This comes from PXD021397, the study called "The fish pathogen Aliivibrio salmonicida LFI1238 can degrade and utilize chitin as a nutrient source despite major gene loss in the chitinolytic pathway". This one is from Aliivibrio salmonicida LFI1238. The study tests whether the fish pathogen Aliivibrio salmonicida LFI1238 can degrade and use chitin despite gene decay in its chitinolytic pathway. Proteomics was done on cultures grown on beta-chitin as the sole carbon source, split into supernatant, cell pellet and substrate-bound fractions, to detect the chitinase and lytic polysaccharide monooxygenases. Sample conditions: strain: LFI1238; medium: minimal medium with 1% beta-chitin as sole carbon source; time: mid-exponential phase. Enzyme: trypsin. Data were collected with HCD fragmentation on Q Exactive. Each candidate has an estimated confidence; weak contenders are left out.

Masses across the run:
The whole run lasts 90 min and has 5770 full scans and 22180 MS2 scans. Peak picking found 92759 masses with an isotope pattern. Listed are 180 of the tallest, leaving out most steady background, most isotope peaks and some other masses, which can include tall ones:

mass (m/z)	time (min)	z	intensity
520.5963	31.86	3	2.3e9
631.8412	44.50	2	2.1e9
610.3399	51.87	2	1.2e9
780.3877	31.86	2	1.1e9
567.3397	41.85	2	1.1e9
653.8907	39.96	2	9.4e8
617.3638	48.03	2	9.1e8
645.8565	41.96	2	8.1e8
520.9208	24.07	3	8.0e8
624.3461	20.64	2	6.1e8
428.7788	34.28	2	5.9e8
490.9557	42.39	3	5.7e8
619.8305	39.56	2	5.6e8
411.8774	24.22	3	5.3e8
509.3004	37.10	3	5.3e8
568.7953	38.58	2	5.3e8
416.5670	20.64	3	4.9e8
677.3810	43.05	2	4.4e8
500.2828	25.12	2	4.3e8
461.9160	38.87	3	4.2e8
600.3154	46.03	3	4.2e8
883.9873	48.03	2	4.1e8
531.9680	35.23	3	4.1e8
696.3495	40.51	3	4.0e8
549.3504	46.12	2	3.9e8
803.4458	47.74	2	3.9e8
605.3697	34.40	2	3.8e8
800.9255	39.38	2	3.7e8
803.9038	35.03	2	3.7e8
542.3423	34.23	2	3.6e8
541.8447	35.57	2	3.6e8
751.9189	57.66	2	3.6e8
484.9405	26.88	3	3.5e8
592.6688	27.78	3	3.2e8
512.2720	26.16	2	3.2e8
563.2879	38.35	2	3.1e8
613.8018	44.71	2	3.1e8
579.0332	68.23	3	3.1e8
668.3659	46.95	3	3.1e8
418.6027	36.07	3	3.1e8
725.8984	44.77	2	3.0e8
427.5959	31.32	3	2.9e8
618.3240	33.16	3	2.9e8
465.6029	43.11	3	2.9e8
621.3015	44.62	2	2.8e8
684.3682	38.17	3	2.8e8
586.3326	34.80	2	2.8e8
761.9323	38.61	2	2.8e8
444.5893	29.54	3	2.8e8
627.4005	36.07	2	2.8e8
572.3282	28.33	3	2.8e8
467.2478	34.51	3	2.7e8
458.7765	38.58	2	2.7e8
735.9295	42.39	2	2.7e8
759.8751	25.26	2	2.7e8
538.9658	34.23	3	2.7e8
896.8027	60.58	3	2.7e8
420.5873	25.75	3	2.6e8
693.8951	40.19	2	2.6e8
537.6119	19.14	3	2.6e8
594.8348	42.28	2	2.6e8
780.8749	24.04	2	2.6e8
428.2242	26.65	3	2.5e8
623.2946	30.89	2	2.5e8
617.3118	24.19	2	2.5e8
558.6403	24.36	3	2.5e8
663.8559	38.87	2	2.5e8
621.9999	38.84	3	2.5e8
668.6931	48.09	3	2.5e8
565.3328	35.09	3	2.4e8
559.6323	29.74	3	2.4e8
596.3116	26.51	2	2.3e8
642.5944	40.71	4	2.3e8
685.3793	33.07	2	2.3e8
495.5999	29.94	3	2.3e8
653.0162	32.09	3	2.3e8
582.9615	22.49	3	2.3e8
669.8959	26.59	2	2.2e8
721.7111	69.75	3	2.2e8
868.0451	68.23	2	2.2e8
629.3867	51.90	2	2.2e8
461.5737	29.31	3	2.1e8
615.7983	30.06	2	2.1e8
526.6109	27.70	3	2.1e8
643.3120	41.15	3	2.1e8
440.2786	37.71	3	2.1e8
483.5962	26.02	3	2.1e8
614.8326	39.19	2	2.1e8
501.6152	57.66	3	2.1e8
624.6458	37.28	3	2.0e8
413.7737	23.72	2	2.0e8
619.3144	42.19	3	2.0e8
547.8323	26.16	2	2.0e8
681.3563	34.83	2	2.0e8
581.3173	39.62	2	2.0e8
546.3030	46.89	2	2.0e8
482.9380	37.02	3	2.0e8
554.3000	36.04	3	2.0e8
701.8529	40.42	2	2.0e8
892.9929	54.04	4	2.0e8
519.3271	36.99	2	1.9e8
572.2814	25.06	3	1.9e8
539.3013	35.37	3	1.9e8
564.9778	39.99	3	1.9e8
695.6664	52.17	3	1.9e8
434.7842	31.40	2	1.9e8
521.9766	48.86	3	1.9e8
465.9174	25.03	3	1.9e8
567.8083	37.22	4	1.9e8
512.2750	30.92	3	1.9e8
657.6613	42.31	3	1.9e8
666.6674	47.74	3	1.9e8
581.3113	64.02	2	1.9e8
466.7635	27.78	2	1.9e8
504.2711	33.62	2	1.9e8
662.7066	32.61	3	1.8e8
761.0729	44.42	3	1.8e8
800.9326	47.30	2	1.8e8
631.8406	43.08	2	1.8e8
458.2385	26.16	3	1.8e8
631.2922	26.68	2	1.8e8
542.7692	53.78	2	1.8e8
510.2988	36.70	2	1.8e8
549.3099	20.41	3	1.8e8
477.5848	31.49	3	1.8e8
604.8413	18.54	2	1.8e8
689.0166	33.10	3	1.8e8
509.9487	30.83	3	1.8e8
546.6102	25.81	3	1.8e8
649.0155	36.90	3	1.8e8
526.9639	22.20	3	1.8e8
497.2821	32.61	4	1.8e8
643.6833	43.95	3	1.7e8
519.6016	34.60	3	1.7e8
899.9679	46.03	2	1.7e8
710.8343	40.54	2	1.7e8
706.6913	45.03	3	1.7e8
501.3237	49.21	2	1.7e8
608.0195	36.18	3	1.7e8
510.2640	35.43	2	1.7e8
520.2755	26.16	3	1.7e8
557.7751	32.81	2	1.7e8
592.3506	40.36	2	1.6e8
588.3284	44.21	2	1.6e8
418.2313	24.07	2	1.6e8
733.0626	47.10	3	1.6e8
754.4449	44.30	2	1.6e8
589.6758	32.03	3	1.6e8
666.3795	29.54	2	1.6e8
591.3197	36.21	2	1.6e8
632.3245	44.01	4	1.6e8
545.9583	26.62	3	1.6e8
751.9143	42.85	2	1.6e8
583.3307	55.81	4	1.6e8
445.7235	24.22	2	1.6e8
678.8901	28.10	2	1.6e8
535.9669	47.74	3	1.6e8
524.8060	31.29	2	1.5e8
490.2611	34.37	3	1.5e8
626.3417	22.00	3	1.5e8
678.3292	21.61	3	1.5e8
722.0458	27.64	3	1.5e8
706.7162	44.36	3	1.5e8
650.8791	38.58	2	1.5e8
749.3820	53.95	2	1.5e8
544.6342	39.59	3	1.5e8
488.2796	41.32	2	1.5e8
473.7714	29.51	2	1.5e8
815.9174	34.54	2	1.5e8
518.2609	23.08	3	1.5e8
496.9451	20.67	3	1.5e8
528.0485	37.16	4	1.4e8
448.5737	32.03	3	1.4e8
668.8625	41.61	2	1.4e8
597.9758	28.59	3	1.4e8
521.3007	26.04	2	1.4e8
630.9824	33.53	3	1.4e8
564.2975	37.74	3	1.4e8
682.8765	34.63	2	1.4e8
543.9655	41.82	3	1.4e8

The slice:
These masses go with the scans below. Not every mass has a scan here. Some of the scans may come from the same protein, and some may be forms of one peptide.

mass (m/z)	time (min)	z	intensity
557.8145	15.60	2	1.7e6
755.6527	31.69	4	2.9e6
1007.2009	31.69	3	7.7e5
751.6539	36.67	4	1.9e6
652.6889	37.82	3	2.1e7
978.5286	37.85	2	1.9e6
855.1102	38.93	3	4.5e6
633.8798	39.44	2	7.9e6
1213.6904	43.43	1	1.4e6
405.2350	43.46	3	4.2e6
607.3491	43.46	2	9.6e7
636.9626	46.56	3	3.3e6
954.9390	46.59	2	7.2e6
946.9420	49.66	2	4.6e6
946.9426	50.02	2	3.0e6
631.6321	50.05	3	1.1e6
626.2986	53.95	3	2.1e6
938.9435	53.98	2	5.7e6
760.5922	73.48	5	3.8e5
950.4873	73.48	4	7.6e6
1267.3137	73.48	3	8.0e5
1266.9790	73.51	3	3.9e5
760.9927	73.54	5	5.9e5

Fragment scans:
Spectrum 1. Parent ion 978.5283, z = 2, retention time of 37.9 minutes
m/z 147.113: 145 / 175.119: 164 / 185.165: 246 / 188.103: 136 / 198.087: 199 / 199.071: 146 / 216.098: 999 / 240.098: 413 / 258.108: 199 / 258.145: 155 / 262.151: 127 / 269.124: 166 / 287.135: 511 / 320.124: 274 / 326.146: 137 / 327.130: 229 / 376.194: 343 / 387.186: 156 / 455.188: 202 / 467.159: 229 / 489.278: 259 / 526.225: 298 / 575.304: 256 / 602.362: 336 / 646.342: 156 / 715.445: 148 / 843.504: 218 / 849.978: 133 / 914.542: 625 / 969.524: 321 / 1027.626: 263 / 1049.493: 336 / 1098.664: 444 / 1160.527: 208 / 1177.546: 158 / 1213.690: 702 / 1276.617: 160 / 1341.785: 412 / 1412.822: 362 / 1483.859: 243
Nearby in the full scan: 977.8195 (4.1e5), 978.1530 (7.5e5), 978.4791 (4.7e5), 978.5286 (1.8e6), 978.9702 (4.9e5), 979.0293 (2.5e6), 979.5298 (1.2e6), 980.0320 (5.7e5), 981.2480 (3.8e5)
Candidate peptides:
1. EQSQAAKDAIAQILINSR	confident, 99%
Annotated peaks:
175.12 y1
188.10 int QS-28
198.09 int QS-18
216.10 int QS
240.10 b2-18
258.11 b2
262.15 y2
269.12 int SQA-18
287.14 int SQA
327.13 b3-18
376.19 y3
455.19 b4-18
489.28 y4
526.23 b5-18
602.36 y5
715.45 y6
843.50 y7
849.98 y16(2+)
914.54 y8
969.52 precursor-18(2+)
1027.63 y9
1098.66 y10
1213.69 y11
1341.79 y12
1412.82 y13
1483.86 y14
Probably mixed in: VIDGFM(ox)VQGGGMTAGLEEK [z=2] - y1 147.11, y5 575.30, y6 646.34, y11 1049.49, y12 1177.55, y13 1276.62

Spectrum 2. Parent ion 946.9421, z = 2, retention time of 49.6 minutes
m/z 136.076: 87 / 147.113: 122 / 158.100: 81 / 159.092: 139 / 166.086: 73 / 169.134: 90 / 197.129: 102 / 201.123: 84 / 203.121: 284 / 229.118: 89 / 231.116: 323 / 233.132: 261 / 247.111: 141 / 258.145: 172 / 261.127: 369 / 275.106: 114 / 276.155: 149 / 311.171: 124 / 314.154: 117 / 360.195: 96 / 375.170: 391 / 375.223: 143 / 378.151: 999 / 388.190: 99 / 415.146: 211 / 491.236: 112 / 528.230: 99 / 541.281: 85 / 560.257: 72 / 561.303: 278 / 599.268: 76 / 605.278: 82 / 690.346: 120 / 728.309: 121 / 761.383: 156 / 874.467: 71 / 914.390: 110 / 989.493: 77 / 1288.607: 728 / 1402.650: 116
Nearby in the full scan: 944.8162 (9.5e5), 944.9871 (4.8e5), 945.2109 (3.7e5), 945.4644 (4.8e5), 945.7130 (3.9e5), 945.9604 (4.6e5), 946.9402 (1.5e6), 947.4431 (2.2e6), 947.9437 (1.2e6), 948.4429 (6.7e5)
Candidate peptides:
1. M(ox)VMLNPSDDIAEWVEK	tentative, 55%
2. MVM(ox)LNPSDDIAEWVEK	tentative, 40%
The peaks do not settle the modification site.
Annotated peaks under the best match:
147.11 y1
159.09 immonium W
201.12 int DI-28
203.12 int VM-28
229.12 int DI
231.12 int VM
247.11 b2
258.15 y2-18
276.16 y2
314.15 b3-64
375.22 y3
378.15 b3
415.15 int PSDD
491.24 b4
528.23 int PSDDI
541.28 b5-64
561.30 y4
599.27 int PSDDIA
605.28 b5
690.35 y5
761.38 y6
874.47 y7
989.49 y8
1288.61 y11
1402.65 y12

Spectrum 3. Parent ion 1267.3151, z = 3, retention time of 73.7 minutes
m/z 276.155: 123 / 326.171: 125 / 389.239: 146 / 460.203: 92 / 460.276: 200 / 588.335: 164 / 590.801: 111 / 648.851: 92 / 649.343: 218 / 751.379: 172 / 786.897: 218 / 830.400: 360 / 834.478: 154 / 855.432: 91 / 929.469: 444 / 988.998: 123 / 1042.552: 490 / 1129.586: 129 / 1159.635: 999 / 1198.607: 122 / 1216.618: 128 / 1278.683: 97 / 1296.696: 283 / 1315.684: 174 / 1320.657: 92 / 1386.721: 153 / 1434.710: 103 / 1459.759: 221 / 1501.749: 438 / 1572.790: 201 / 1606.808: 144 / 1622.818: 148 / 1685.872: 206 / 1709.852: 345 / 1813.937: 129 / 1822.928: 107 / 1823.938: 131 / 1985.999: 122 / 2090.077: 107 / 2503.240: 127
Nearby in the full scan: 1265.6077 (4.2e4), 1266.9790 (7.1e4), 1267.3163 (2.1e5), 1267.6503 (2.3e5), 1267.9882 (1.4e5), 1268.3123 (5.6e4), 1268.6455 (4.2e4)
Candidate peptides:
1. TTIRNEDVISSVADALQYISYYHPLDFVQALEK selected as M+1	confident, 99%
Annotated peaks:
276.16 y2
326.17 int PLD
389.24 y3
460.28 y4
588.34 y5
648.85 y11(2+)
649.34 b12-18(2+)
751.38 b14(2+)
786.90 b15(2+)
830.40 b7
834.48 y7
855.43 y14(2+)
929.47 b8
989.00 b18(2+)
1042.55 b9
1129.59 b10
1159.64 y10
1198.61 b11-18
1216.62 b11
1278.68 y11-18
1296.70 y11
1315.68 b12
1320.66 b23(2+)
1386.72 b13
1459.76 y12
1501.75 b14
1572.79 b15
1622.82 y13
1685.87 b16
1709.85 y14
1813.94 b17
1822.93 y15
1823.94 y15 isotope
1986.00 y16
2090.08 b19
2503.24 b22

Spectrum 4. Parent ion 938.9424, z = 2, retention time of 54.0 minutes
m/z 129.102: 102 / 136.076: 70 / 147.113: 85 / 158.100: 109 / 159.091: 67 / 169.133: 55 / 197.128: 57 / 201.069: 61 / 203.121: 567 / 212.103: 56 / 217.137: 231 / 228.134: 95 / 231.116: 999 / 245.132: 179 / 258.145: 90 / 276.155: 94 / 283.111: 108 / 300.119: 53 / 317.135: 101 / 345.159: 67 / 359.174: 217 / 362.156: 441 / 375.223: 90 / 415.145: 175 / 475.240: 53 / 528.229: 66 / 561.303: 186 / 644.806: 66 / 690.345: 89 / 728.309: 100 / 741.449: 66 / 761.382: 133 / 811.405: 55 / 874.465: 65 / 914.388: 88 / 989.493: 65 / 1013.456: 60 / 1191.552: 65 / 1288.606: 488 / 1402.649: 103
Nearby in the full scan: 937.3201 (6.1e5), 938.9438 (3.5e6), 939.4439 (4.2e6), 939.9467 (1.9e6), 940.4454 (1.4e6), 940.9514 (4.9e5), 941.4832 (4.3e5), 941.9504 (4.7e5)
Candidate peptides:
1. MVMLNPSDDIAEWVEK	confident, 99%
Annotated peaks:
129.10 y1-18
147.11 y1
159.09 immonium W
203.12 a2
212.10 int NP
217.14 int ML-28
228.13 int LN
231.12 b2
245.13 int ML
258.15 y2-18
276.16 y2
300.12 int PSD
359.17 int MLN
362.16 b3
375.22 y3
415.15 int PSDD
475.24 b4
528.23 int PSDDI
561.30 y4
644.81 y11(2+)
690.35 y5
761.38 y6
874.47 y7
989.49 y8
1191.55 y10
1288.61 y11
1402.65 y12

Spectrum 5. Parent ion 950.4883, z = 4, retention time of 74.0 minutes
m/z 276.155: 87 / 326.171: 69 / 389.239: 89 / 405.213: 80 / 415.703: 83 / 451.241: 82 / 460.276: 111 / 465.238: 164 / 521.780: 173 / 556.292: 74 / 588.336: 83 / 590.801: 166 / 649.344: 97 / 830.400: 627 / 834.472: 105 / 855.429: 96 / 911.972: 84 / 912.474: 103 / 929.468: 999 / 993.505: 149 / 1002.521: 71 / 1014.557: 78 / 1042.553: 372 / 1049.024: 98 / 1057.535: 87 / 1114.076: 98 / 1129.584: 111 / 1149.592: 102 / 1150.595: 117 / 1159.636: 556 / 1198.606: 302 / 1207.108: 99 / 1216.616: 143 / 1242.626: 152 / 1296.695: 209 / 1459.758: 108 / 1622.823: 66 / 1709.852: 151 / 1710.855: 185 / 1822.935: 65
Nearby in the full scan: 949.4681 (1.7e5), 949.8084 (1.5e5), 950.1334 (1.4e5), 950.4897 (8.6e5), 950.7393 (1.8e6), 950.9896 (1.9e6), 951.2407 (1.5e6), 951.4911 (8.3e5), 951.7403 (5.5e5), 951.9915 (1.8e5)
Candidate peptides:
1. TTIRNEDVISSVADALQYISYYHPLDFVQALEK	confident, 99%
Annotated peaks:
276.16 y2
326.17 int PLD
389.24 y3
405.21 int LQY
415.70 b7(2+)
460.28 y4
465.24 b8(2+)
521.78 b9(2+)
556.29 b10-18(2+)
588.34 y5
649.34 b12-18(2+)
830.40 b7
834.47 y7
855.43 y14(2+)
911.97 y15(2+)
912.47 y15(2+) isotope
929.47 b8
993.51 y16(2+)
1014.56 a9
1042.55 b9
1049.02 y17-17(2+)
1057.54 y17(2+)
1114.08 y18(2+)
1129.58 b10
1149.59 y19(2+)
1159.64 y10
1198.61 b11-18
1207.11 y20(2+)
1216.62 b11
1242.63 y21(2+)
1296.70 y11
1459.76 y12
1622.82 y13
1709.85 y14
1710.86 y14 isotope
1822.94 y15

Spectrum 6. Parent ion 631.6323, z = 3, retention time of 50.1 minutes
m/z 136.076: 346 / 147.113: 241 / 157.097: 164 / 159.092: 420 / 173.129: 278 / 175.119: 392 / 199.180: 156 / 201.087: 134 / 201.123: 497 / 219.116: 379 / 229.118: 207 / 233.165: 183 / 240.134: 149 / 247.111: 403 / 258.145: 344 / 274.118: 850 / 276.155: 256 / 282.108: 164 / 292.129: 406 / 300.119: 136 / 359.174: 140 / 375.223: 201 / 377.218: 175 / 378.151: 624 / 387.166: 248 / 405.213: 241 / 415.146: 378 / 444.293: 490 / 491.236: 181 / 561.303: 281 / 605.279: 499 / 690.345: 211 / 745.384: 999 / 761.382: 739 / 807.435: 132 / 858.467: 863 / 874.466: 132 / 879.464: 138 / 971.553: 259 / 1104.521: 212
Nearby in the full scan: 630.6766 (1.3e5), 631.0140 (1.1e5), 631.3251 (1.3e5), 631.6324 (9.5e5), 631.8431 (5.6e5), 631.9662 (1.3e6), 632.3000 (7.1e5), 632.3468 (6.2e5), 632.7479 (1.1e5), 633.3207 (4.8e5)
Against scan 4, this peptide measures about 16.00 Da heavier. The peaks in common include that scan's y1, y2, y3, y4, y5, y6 and y7. Shifted by that mass: scan 4's b3 to 378.15, b4 to 491.24.
Candidate peptides:
1. M(ox)VMLNPSDDIAEWVEK	fairly confident, 95%
Annotated peaks:
147.11 y1
159.09 immonium W
219.12 a2
247.11 b2
258.15 y2-18
276.16 y2
282.11 int PSD-18
300.12 int PSD
359.17 int MLN
375.22 y3
378.15 b3
387.17 int AEW
415.15 int PSDD
491.24 b4
561.30 y4
605.28 b5
690.35 y5
761.38 y6
874.47 y7
1104.52 y9
Probably mixed in: GSFLIDADGLVR [z=2] - y1 175.12, b3 292.13, b4 405.21, y4 444.29, y7 745.38, y8 858.47, y9 971.55

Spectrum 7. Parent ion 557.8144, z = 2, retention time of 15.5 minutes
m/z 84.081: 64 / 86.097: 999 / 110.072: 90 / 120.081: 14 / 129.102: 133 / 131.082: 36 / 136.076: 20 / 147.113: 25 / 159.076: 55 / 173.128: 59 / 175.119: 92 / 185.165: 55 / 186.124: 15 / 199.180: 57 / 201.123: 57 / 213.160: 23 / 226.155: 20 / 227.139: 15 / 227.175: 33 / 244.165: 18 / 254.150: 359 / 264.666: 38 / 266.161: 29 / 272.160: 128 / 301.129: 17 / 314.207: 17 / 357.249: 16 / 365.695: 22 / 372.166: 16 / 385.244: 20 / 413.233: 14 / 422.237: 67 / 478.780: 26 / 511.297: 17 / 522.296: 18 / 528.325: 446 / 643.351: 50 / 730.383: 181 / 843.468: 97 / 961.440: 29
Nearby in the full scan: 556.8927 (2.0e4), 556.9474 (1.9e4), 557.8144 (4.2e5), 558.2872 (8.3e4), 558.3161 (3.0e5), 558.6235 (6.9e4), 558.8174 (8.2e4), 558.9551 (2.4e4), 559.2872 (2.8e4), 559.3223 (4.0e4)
Candidate peptides:
1. ASILSDPAGKR	confident, 99%
Annotated peaks:
84.08 immonium K-17
86.10 immonium L/I
131.08 a2
159.08 b2
173.13 int SI-28
175.12 y1
186.12 int GK
199.18 int IL-28
201.12 int SI
227.18 int IL
244.17 a3
254.15 b3-18
264.67 y5(2+)
272.16 b3
314.21 int SIL
357.25 a4
365.70 y7(2+)
385.24 b4
413.23 y8-18(2+)
422.24 y8(2+)
478.78 y9(2+)
511.30 y5-17
522.30 y10(2+)
528.33 y5
643.35 y6
730.38 y7
843.47 y8

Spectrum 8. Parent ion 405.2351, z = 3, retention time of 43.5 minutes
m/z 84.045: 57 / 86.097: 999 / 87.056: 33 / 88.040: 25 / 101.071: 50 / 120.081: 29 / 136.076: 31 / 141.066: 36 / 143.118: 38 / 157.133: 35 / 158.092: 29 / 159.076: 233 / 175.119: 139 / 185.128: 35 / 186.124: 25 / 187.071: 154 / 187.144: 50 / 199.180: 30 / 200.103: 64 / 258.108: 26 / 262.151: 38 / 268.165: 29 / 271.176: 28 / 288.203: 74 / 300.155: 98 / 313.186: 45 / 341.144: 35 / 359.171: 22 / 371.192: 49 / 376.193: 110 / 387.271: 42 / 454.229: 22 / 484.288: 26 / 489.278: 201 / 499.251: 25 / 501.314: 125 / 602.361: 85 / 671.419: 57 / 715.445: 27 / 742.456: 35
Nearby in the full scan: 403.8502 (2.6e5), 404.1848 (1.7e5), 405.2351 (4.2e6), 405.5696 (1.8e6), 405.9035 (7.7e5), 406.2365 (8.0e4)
Against scan 1, the neutral mass is about 742.36 Da lighter. Recurring here: scan 1's y1, y2, y3, y4, y5 and y6.
Candidate peptides:
1. DAIAQILINSR	confident, 99%
Annotated peaks:
84.05 immonium Q-17
86.10 immonium L/I
87.06 immonium N
88.04 a1
101.07 immonium Q
157.13 int AI-28
158.09 y1-17
159.08 a2
175.12 y1
185.13 int AI
187.07 b2
200.10 int AQ
262.15 y2
300.16 b3
313.19 int IAQ
359.17 y3-17
371.19 b4
376.19 y3
489.28 y4
499.25 b5
602.36 y5
715.45 y6
Probably mixed in: DAATLAGLNVLR [z=3] - b3 258.11, y2 288.20, y3 387.27, y4 501.31, y6 671.42, y7 742.46

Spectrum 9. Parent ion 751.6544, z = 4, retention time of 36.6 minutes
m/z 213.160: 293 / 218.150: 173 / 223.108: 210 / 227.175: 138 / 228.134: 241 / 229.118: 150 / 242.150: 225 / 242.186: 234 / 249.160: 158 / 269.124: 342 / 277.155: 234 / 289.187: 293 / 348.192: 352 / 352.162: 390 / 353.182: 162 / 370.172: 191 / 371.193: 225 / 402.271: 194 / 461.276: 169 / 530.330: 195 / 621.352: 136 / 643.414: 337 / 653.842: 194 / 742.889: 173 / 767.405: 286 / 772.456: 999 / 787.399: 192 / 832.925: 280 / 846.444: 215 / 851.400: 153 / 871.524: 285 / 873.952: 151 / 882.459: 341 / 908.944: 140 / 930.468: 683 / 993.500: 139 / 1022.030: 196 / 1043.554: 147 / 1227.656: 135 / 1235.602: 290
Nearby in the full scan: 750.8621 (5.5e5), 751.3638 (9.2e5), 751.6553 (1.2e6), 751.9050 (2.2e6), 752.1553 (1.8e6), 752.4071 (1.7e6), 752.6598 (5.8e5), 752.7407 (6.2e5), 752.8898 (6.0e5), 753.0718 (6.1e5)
Candidate peptides:
1. INTKDNTPSVVHINMVPGNTVEIQIAAK	fairly confident, 90%
Annotated peaks:
218.15 y2
228.13 b2
229.12 int VE
242.15 int IQ
269.12 int PGN
289.19 y3
353.18 int EIQ-18
370.17 int PGNT
371.19 int EIQ
402.27 y4
530.33 y5
643.41 y6
653.84 b12(2+)
767.41 b14(2+)
772.46 y7
787.40 b7
832.93 b15(2+)
871.52 y8
873.95 b16-17(2+)
882.46 b16(2+)

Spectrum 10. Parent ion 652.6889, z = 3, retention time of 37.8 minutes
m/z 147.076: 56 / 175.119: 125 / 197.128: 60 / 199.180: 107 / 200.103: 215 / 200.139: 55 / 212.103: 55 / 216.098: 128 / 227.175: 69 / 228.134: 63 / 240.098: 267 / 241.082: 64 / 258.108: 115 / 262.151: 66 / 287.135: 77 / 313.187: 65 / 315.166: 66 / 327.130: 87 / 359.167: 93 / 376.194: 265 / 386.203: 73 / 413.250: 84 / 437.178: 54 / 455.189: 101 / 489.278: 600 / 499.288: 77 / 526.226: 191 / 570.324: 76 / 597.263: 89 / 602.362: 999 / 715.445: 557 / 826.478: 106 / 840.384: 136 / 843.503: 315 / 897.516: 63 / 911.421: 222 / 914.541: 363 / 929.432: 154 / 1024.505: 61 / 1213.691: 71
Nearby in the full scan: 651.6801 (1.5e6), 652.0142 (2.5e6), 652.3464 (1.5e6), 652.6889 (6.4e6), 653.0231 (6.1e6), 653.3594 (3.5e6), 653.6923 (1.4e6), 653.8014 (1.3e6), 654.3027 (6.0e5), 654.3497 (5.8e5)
The same neutral mass as scan 1, in a different charge state and at about the same time. The peaks in common include scan 1's y2, y3, y4, y5, y6, y7, y8 and y11.
Candidate peptides:
1. EQSQAAKDAIAQILINSR	confident, 99%
Annotated peaks:
175.12 y1
199.18 int IL-28
200.10 int QA
200.14 int AK
216.10 int QS
227.18 int IL
228.13 int IN
240.10 b2-18
241.08 b2-17
258.11 b2
262.15 y2
287.14 int SQA
313.19 int IAQ
315.17 int AKD
327.13 b3-18
359.17 y3-17
376.19 y3
386.20 int AAKD
413.25 y7-18(2+)
455.19 b4-18
489.28 y4
526.23 b5-18
597.26 b6-18
602.36 y5
715.45 y6
826.48 y7-17
840.38 b8-18
843.50 y7
897.52 y8-17
911.42 b9-18
914.54 y8
929.43 b9
1024.51 b10-18
1213.69 y11

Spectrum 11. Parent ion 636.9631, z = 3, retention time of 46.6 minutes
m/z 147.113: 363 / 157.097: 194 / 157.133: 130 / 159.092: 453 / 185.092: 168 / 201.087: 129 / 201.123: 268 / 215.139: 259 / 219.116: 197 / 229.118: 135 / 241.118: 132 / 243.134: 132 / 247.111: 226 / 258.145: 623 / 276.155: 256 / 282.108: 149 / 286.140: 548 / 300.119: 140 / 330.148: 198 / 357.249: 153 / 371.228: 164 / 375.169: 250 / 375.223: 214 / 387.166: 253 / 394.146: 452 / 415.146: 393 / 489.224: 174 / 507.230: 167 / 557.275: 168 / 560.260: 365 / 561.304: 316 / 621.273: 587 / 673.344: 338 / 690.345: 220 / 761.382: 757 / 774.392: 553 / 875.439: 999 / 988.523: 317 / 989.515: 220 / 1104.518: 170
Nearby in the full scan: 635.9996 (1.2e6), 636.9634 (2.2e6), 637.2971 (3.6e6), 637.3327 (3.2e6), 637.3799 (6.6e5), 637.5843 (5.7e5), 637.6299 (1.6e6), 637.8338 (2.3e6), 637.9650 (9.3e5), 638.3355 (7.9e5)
Against scan 6, the neutral mass is about 15.99 Da heavier. The peaks in common include that scan's b2, y1, y2, y3, y4, y5, y6 and y9. Moved by the same mass: scan 6's b3 to 394.15, b4 to 507.23, b5 to 621.27.
Candidate peptides:
1. M(ox)VM(ox)LNPSDDIAEWVEK	confident, 99%
Annotated peaks:
147.11 y1
157.10 int PS-28
159.09 immonium W
185.09 int PS
201.09 int AE
201.12 int DI-28
219.12 a2
229.12 int DI
247.11 b2
258.15 y2-18
276.16 y2
282.11 int PSD-18
300.12 int PSD
330.15 b3-64
375.17 int M(ox)LN
375.22 y3
387.17 int AEW
394.15 b3
415.15 int PSDD
489.22 b4-18
507.23 b4
557.28 b5-64
561.30 y4
621.27 b5
690.35 y5
761.38 y6
1104.52 y9

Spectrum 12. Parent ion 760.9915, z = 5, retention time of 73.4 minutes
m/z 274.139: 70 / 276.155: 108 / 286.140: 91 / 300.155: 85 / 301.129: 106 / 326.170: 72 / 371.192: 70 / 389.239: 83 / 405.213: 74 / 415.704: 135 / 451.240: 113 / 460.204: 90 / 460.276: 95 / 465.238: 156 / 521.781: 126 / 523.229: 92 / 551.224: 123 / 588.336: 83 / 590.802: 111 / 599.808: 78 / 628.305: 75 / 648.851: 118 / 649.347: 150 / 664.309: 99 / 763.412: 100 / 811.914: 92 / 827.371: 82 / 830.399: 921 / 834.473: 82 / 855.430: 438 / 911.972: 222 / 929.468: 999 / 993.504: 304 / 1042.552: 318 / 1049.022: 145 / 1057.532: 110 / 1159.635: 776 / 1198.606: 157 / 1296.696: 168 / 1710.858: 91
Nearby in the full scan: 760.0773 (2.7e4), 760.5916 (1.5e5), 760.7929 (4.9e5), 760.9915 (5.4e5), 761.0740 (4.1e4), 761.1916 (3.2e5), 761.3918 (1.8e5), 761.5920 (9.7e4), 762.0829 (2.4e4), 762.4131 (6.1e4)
Candidate peptides:
1. TTIRNEDVISSVADALQYISYYHPLDFVQALEK selected as M+2	fairly confident, 90%
Annotated peaks:
274.14 int SSV
276.16 y2
286.14 int VAD
300.16 int DAL
301.13 int YH
326.17 int PLD
371.19 int ADAL
389.24 y3
405.21 int LQY
415.70 b7(2+)
460.28 y4
465.24 b8(2+)
521.78 b9(2+)
551.22 int SYYH
588.34 y5
599.81 b11-18(2+)
648.85 y11(2+)
649.35 b12-18(2+)
811.91 y13(2+)
830.40 b7
834.47 y7
855.43 y14(2+)
911.97 y15(2+)
929.47 b8
993.50 y16(2+)
1042.55 b9
1049.02 y17-17(2+)
1057.53 y17(2+)
1159.64 y10
1198.61 b11-18
1296.70 y11

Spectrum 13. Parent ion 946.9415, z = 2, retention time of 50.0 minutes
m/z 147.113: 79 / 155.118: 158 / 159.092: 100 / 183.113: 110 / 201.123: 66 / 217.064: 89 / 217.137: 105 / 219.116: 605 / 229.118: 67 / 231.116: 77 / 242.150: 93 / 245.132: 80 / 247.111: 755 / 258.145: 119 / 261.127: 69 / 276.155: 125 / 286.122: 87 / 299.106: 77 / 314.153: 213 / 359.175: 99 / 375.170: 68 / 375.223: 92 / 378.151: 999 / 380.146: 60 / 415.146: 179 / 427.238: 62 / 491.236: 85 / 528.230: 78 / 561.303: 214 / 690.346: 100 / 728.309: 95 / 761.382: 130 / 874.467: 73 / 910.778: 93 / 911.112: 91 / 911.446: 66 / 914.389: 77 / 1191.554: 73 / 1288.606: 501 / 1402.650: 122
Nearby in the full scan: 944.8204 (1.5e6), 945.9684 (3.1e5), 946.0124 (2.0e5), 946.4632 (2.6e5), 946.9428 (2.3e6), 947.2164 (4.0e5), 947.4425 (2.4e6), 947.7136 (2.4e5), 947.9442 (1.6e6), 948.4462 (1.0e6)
The same neutral mass as scan 6, at another charge and at about the same time. Shared peaks include that scan's b4, y1, y2, y3, y4, y5, y6 and y7.
Candidate peptides:
1. M(ox)VMLNPSDDIAEWVEK	fairly confident, 85%
2. MVM(ox)LNPSDDIAEWVEK	doubtful, 15%
The peaks do not settle the modification site.
Annotated peaks under the best match:
147.11 y1
159.09 immonium W
183.11 b2-64
201.12 int DI-28
217.14 int ML-28
219.12 a2
229.12 int DI
231.12 int VM
245.13 int ML
247.11 b2
258.15 y2-18
276.16 y2
314.15 b3-64
359.18 int MLN
375.22 y3
378.15 b3
415.15 int PSDD
427.24 b4-64
491.24 b4
528.23 int PSDDI
561.30 y4
690.35 y5
761.38 y6
874.47 y7
1191.55 y10
1288.61 y11
1402.65 y12

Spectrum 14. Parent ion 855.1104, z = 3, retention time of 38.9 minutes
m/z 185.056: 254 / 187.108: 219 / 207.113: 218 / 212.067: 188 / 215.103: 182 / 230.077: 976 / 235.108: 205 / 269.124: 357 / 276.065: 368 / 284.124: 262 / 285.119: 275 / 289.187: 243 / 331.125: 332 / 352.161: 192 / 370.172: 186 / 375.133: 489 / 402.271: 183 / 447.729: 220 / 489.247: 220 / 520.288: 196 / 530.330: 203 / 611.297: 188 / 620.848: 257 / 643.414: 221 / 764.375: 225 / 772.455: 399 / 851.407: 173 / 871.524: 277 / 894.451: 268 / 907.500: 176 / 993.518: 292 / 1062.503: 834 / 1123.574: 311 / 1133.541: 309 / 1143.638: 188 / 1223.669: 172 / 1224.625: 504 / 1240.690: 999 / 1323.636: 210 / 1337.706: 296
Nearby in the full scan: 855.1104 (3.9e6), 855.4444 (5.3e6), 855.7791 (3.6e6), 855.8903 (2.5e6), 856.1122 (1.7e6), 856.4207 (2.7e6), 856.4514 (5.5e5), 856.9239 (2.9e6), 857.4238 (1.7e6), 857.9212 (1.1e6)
Compared with scan 9, this peptide measures about 440.28 Da lighter. The peaks in common include that scan's y3, y4, y5, y6, y7 and y8.
Candidate peptides:
1. DNTPSVVHINM(ox)VPGNTVEIQIAAK	fairly confident, 90%
Annotated peaks:
187.11 int SV
212.07 b2-18
230.08 b2
269.12 int PGN
289.19 y3
331.13 b3
370.17 int PGNT
402.27 y4
520.29 int PSVVH
530.33 y5
620.85 y12(2+)
643.41 y6
772.46 y7
871.52 y8
1143.64 y11
1223.67 y12-17
1240.69 y12
1323.64 b12
Probably mixed in: DVSFEAPNSPNMFQK [z=2] - b2 215.10, y6 764.38, y7 851.41, y9 1062.50, y10 1133.54

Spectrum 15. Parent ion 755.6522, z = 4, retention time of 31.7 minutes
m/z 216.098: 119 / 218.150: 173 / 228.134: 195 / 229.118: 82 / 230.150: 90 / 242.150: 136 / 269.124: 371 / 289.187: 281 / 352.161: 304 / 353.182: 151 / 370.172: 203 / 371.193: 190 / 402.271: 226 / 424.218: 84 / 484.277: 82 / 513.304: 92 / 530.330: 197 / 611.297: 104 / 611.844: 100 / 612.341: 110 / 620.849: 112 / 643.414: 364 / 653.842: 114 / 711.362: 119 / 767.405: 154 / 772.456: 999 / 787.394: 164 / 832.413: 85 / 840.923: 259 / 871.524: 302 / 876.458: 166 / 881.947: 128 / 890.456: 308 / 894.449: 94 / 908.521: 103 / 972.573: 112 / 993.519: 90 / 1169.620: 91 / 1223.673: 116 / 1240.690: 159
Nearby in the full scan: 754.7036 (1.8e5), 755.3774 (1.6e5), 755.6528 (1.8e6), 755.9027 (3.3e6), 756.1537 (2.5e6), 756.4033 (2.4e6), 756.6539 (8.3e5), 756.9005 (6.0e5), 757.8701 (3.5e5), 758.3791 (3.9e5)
Against scan 9, this peptide measures about 15.99 Da heavier. Recurring here: scan 9's b14(2+), y2, y3, y4, y5, y6, y7 and y8. Shifted by that mass, divided by the ion's charge: that scan's b15(2+) to 840.92, b16(2+) to 890.46.
Candidate peptides:
1. INTKDNTPSVVHINM(ox)VPGNTVEIQIAAK	confident, 99%
Annotated peaks:
216.10 int NT
218.15 y2
228.13 b2
229.12 int VE
230.15 int TK
242.15 int IQ
269.12 int PGN
289.19 y3
353.18 int EIQ-18
370.17 int PGNT
371.19 int EIQ
402.27 y4
484.28 int EIQI
513.30 y5-17
530.33 y5
611.84 y12-18(2+)
612.34 y12-17(2+)
620.85 y12(2+)
643.41 y6
653.84 b12(2+)
767.41 b14(2+)
772.46 y7
787.39 b7
832.41 b15-17(2+)
840.92 b15(2+)
871.52 y8
881.95 b16-17(2+)
890.46 b16(2+)
972.57 y9
1169.62 b11
1223.67 y12-17
1240.69 y12

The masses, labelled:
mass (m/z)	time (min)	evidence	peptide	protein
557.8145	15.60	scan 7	ASILSDPAGKR	Fumarate hydratase class I (B6EKE8)
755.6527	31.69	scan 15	INTKDNTPSVVHINM(ox)VPGNTVEIQIAAK	Fumarate hydratase class I (B6EKE8)
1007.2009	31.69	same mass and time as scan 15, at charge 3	INTKDNTPSVVHINM(ox)VPGNTVEIQIAAK	Fumarate hydratase class I (B6EKE8)
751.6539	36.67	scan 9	INTKDNTPSVVHINMVPGNTVEIQIAAK	Fumarate hydratase class I (B6EKE8)
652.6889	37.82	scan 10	EQSQAAKDAIAQILINSR	Fumarate hydratase class I (B6EKE8)
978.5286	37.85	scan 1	EQSQAAKDAIAQILINSR	Fumarate hydratase class I (B6EKE8)
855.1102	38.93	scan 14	DNTPSVVHINM(ox)VPGNTVEIQIAAK	Fumarate hydratase class I (B6EKE8)
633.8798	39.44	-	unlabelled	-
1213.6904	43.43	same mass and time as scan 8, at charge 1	DAIAQILINSR	Fumarate hydratase class I (B6EKE8)
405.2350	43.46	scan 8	DAIAQILINSR	Fumarate hydratase class I (B6EKE8)
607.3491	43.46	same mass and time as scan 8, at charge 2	DAIAQILINSR	Fumarate hydratase class I (B6EKE8)
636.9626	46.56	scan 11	M(ox)VM(ox)LNPSDDIAEWVEK	Fumarate hydratase class I (B6EKE8)
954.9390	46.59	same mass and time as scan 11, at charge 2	M(ox)VM(ox)LNPSDDIAEWVEK	Fumarate hydratase class I (B6EKE8)
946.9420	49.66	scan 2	M(ox)VMLNPSDDIAEWVEK (site uncertain)	Fumarate hydratase class I (B6EKE8)
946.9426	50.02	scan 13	M(ox)VMLNPSDDIAEWVEK (site uncertain)	Fumarate hydratase class I (B6EKE8)
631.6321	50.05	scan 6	M(ox)VMLNPSDDIAEWVEK	Fumarate hydratase class I (B6EKE8)
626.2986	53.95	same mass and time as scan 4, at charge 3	MVMLNPSDDIAEWVEK	Fumarate hydratase class I (B6EKE8)
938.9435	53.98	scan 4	MVMLNPSDDIAEWVEK	Fumarate hydratase class I (B6EKE8)
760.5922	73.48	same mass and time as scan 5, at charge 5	TTIRNEDVISSVADALQYISYYHPLDFVQALEK	Fumarate hydratase class I (B6EKE8)
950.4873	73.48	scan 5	TTIRNEDVISSVADALQYISYYHPLDFVQALEK	Fumarate hydratase class I (B6EKE8)
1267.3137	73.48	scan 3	TTIRNEDVISSVADALQYISYYHPLDFVQALEK selected as M+1	Fumarate hydratase class I (B6EKE8)
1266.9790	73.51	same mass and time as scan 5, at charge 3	TTIRNEDVISSVADALQYISYYHPLDFVQALEK	Fumarate hydratase class I (B6EKE8)
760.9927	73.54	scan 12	TTIRNEDVISSVADALQYISYYHPLDFVQALEK selected as M+2	Fumarate hydratase class I (B6EKE8)

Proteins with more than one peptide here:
- Scans 1, 2, 3, 4, 5, 6, 7, 8, 9, 10, 11, 12, 13, 14 and 15: 7 peptides of Fumarate hydratase class I (VSAL_I1347, B6EKE8). These scans cover residues 14-46, 51-68, 123-161 and 171-186 of its 514 residues.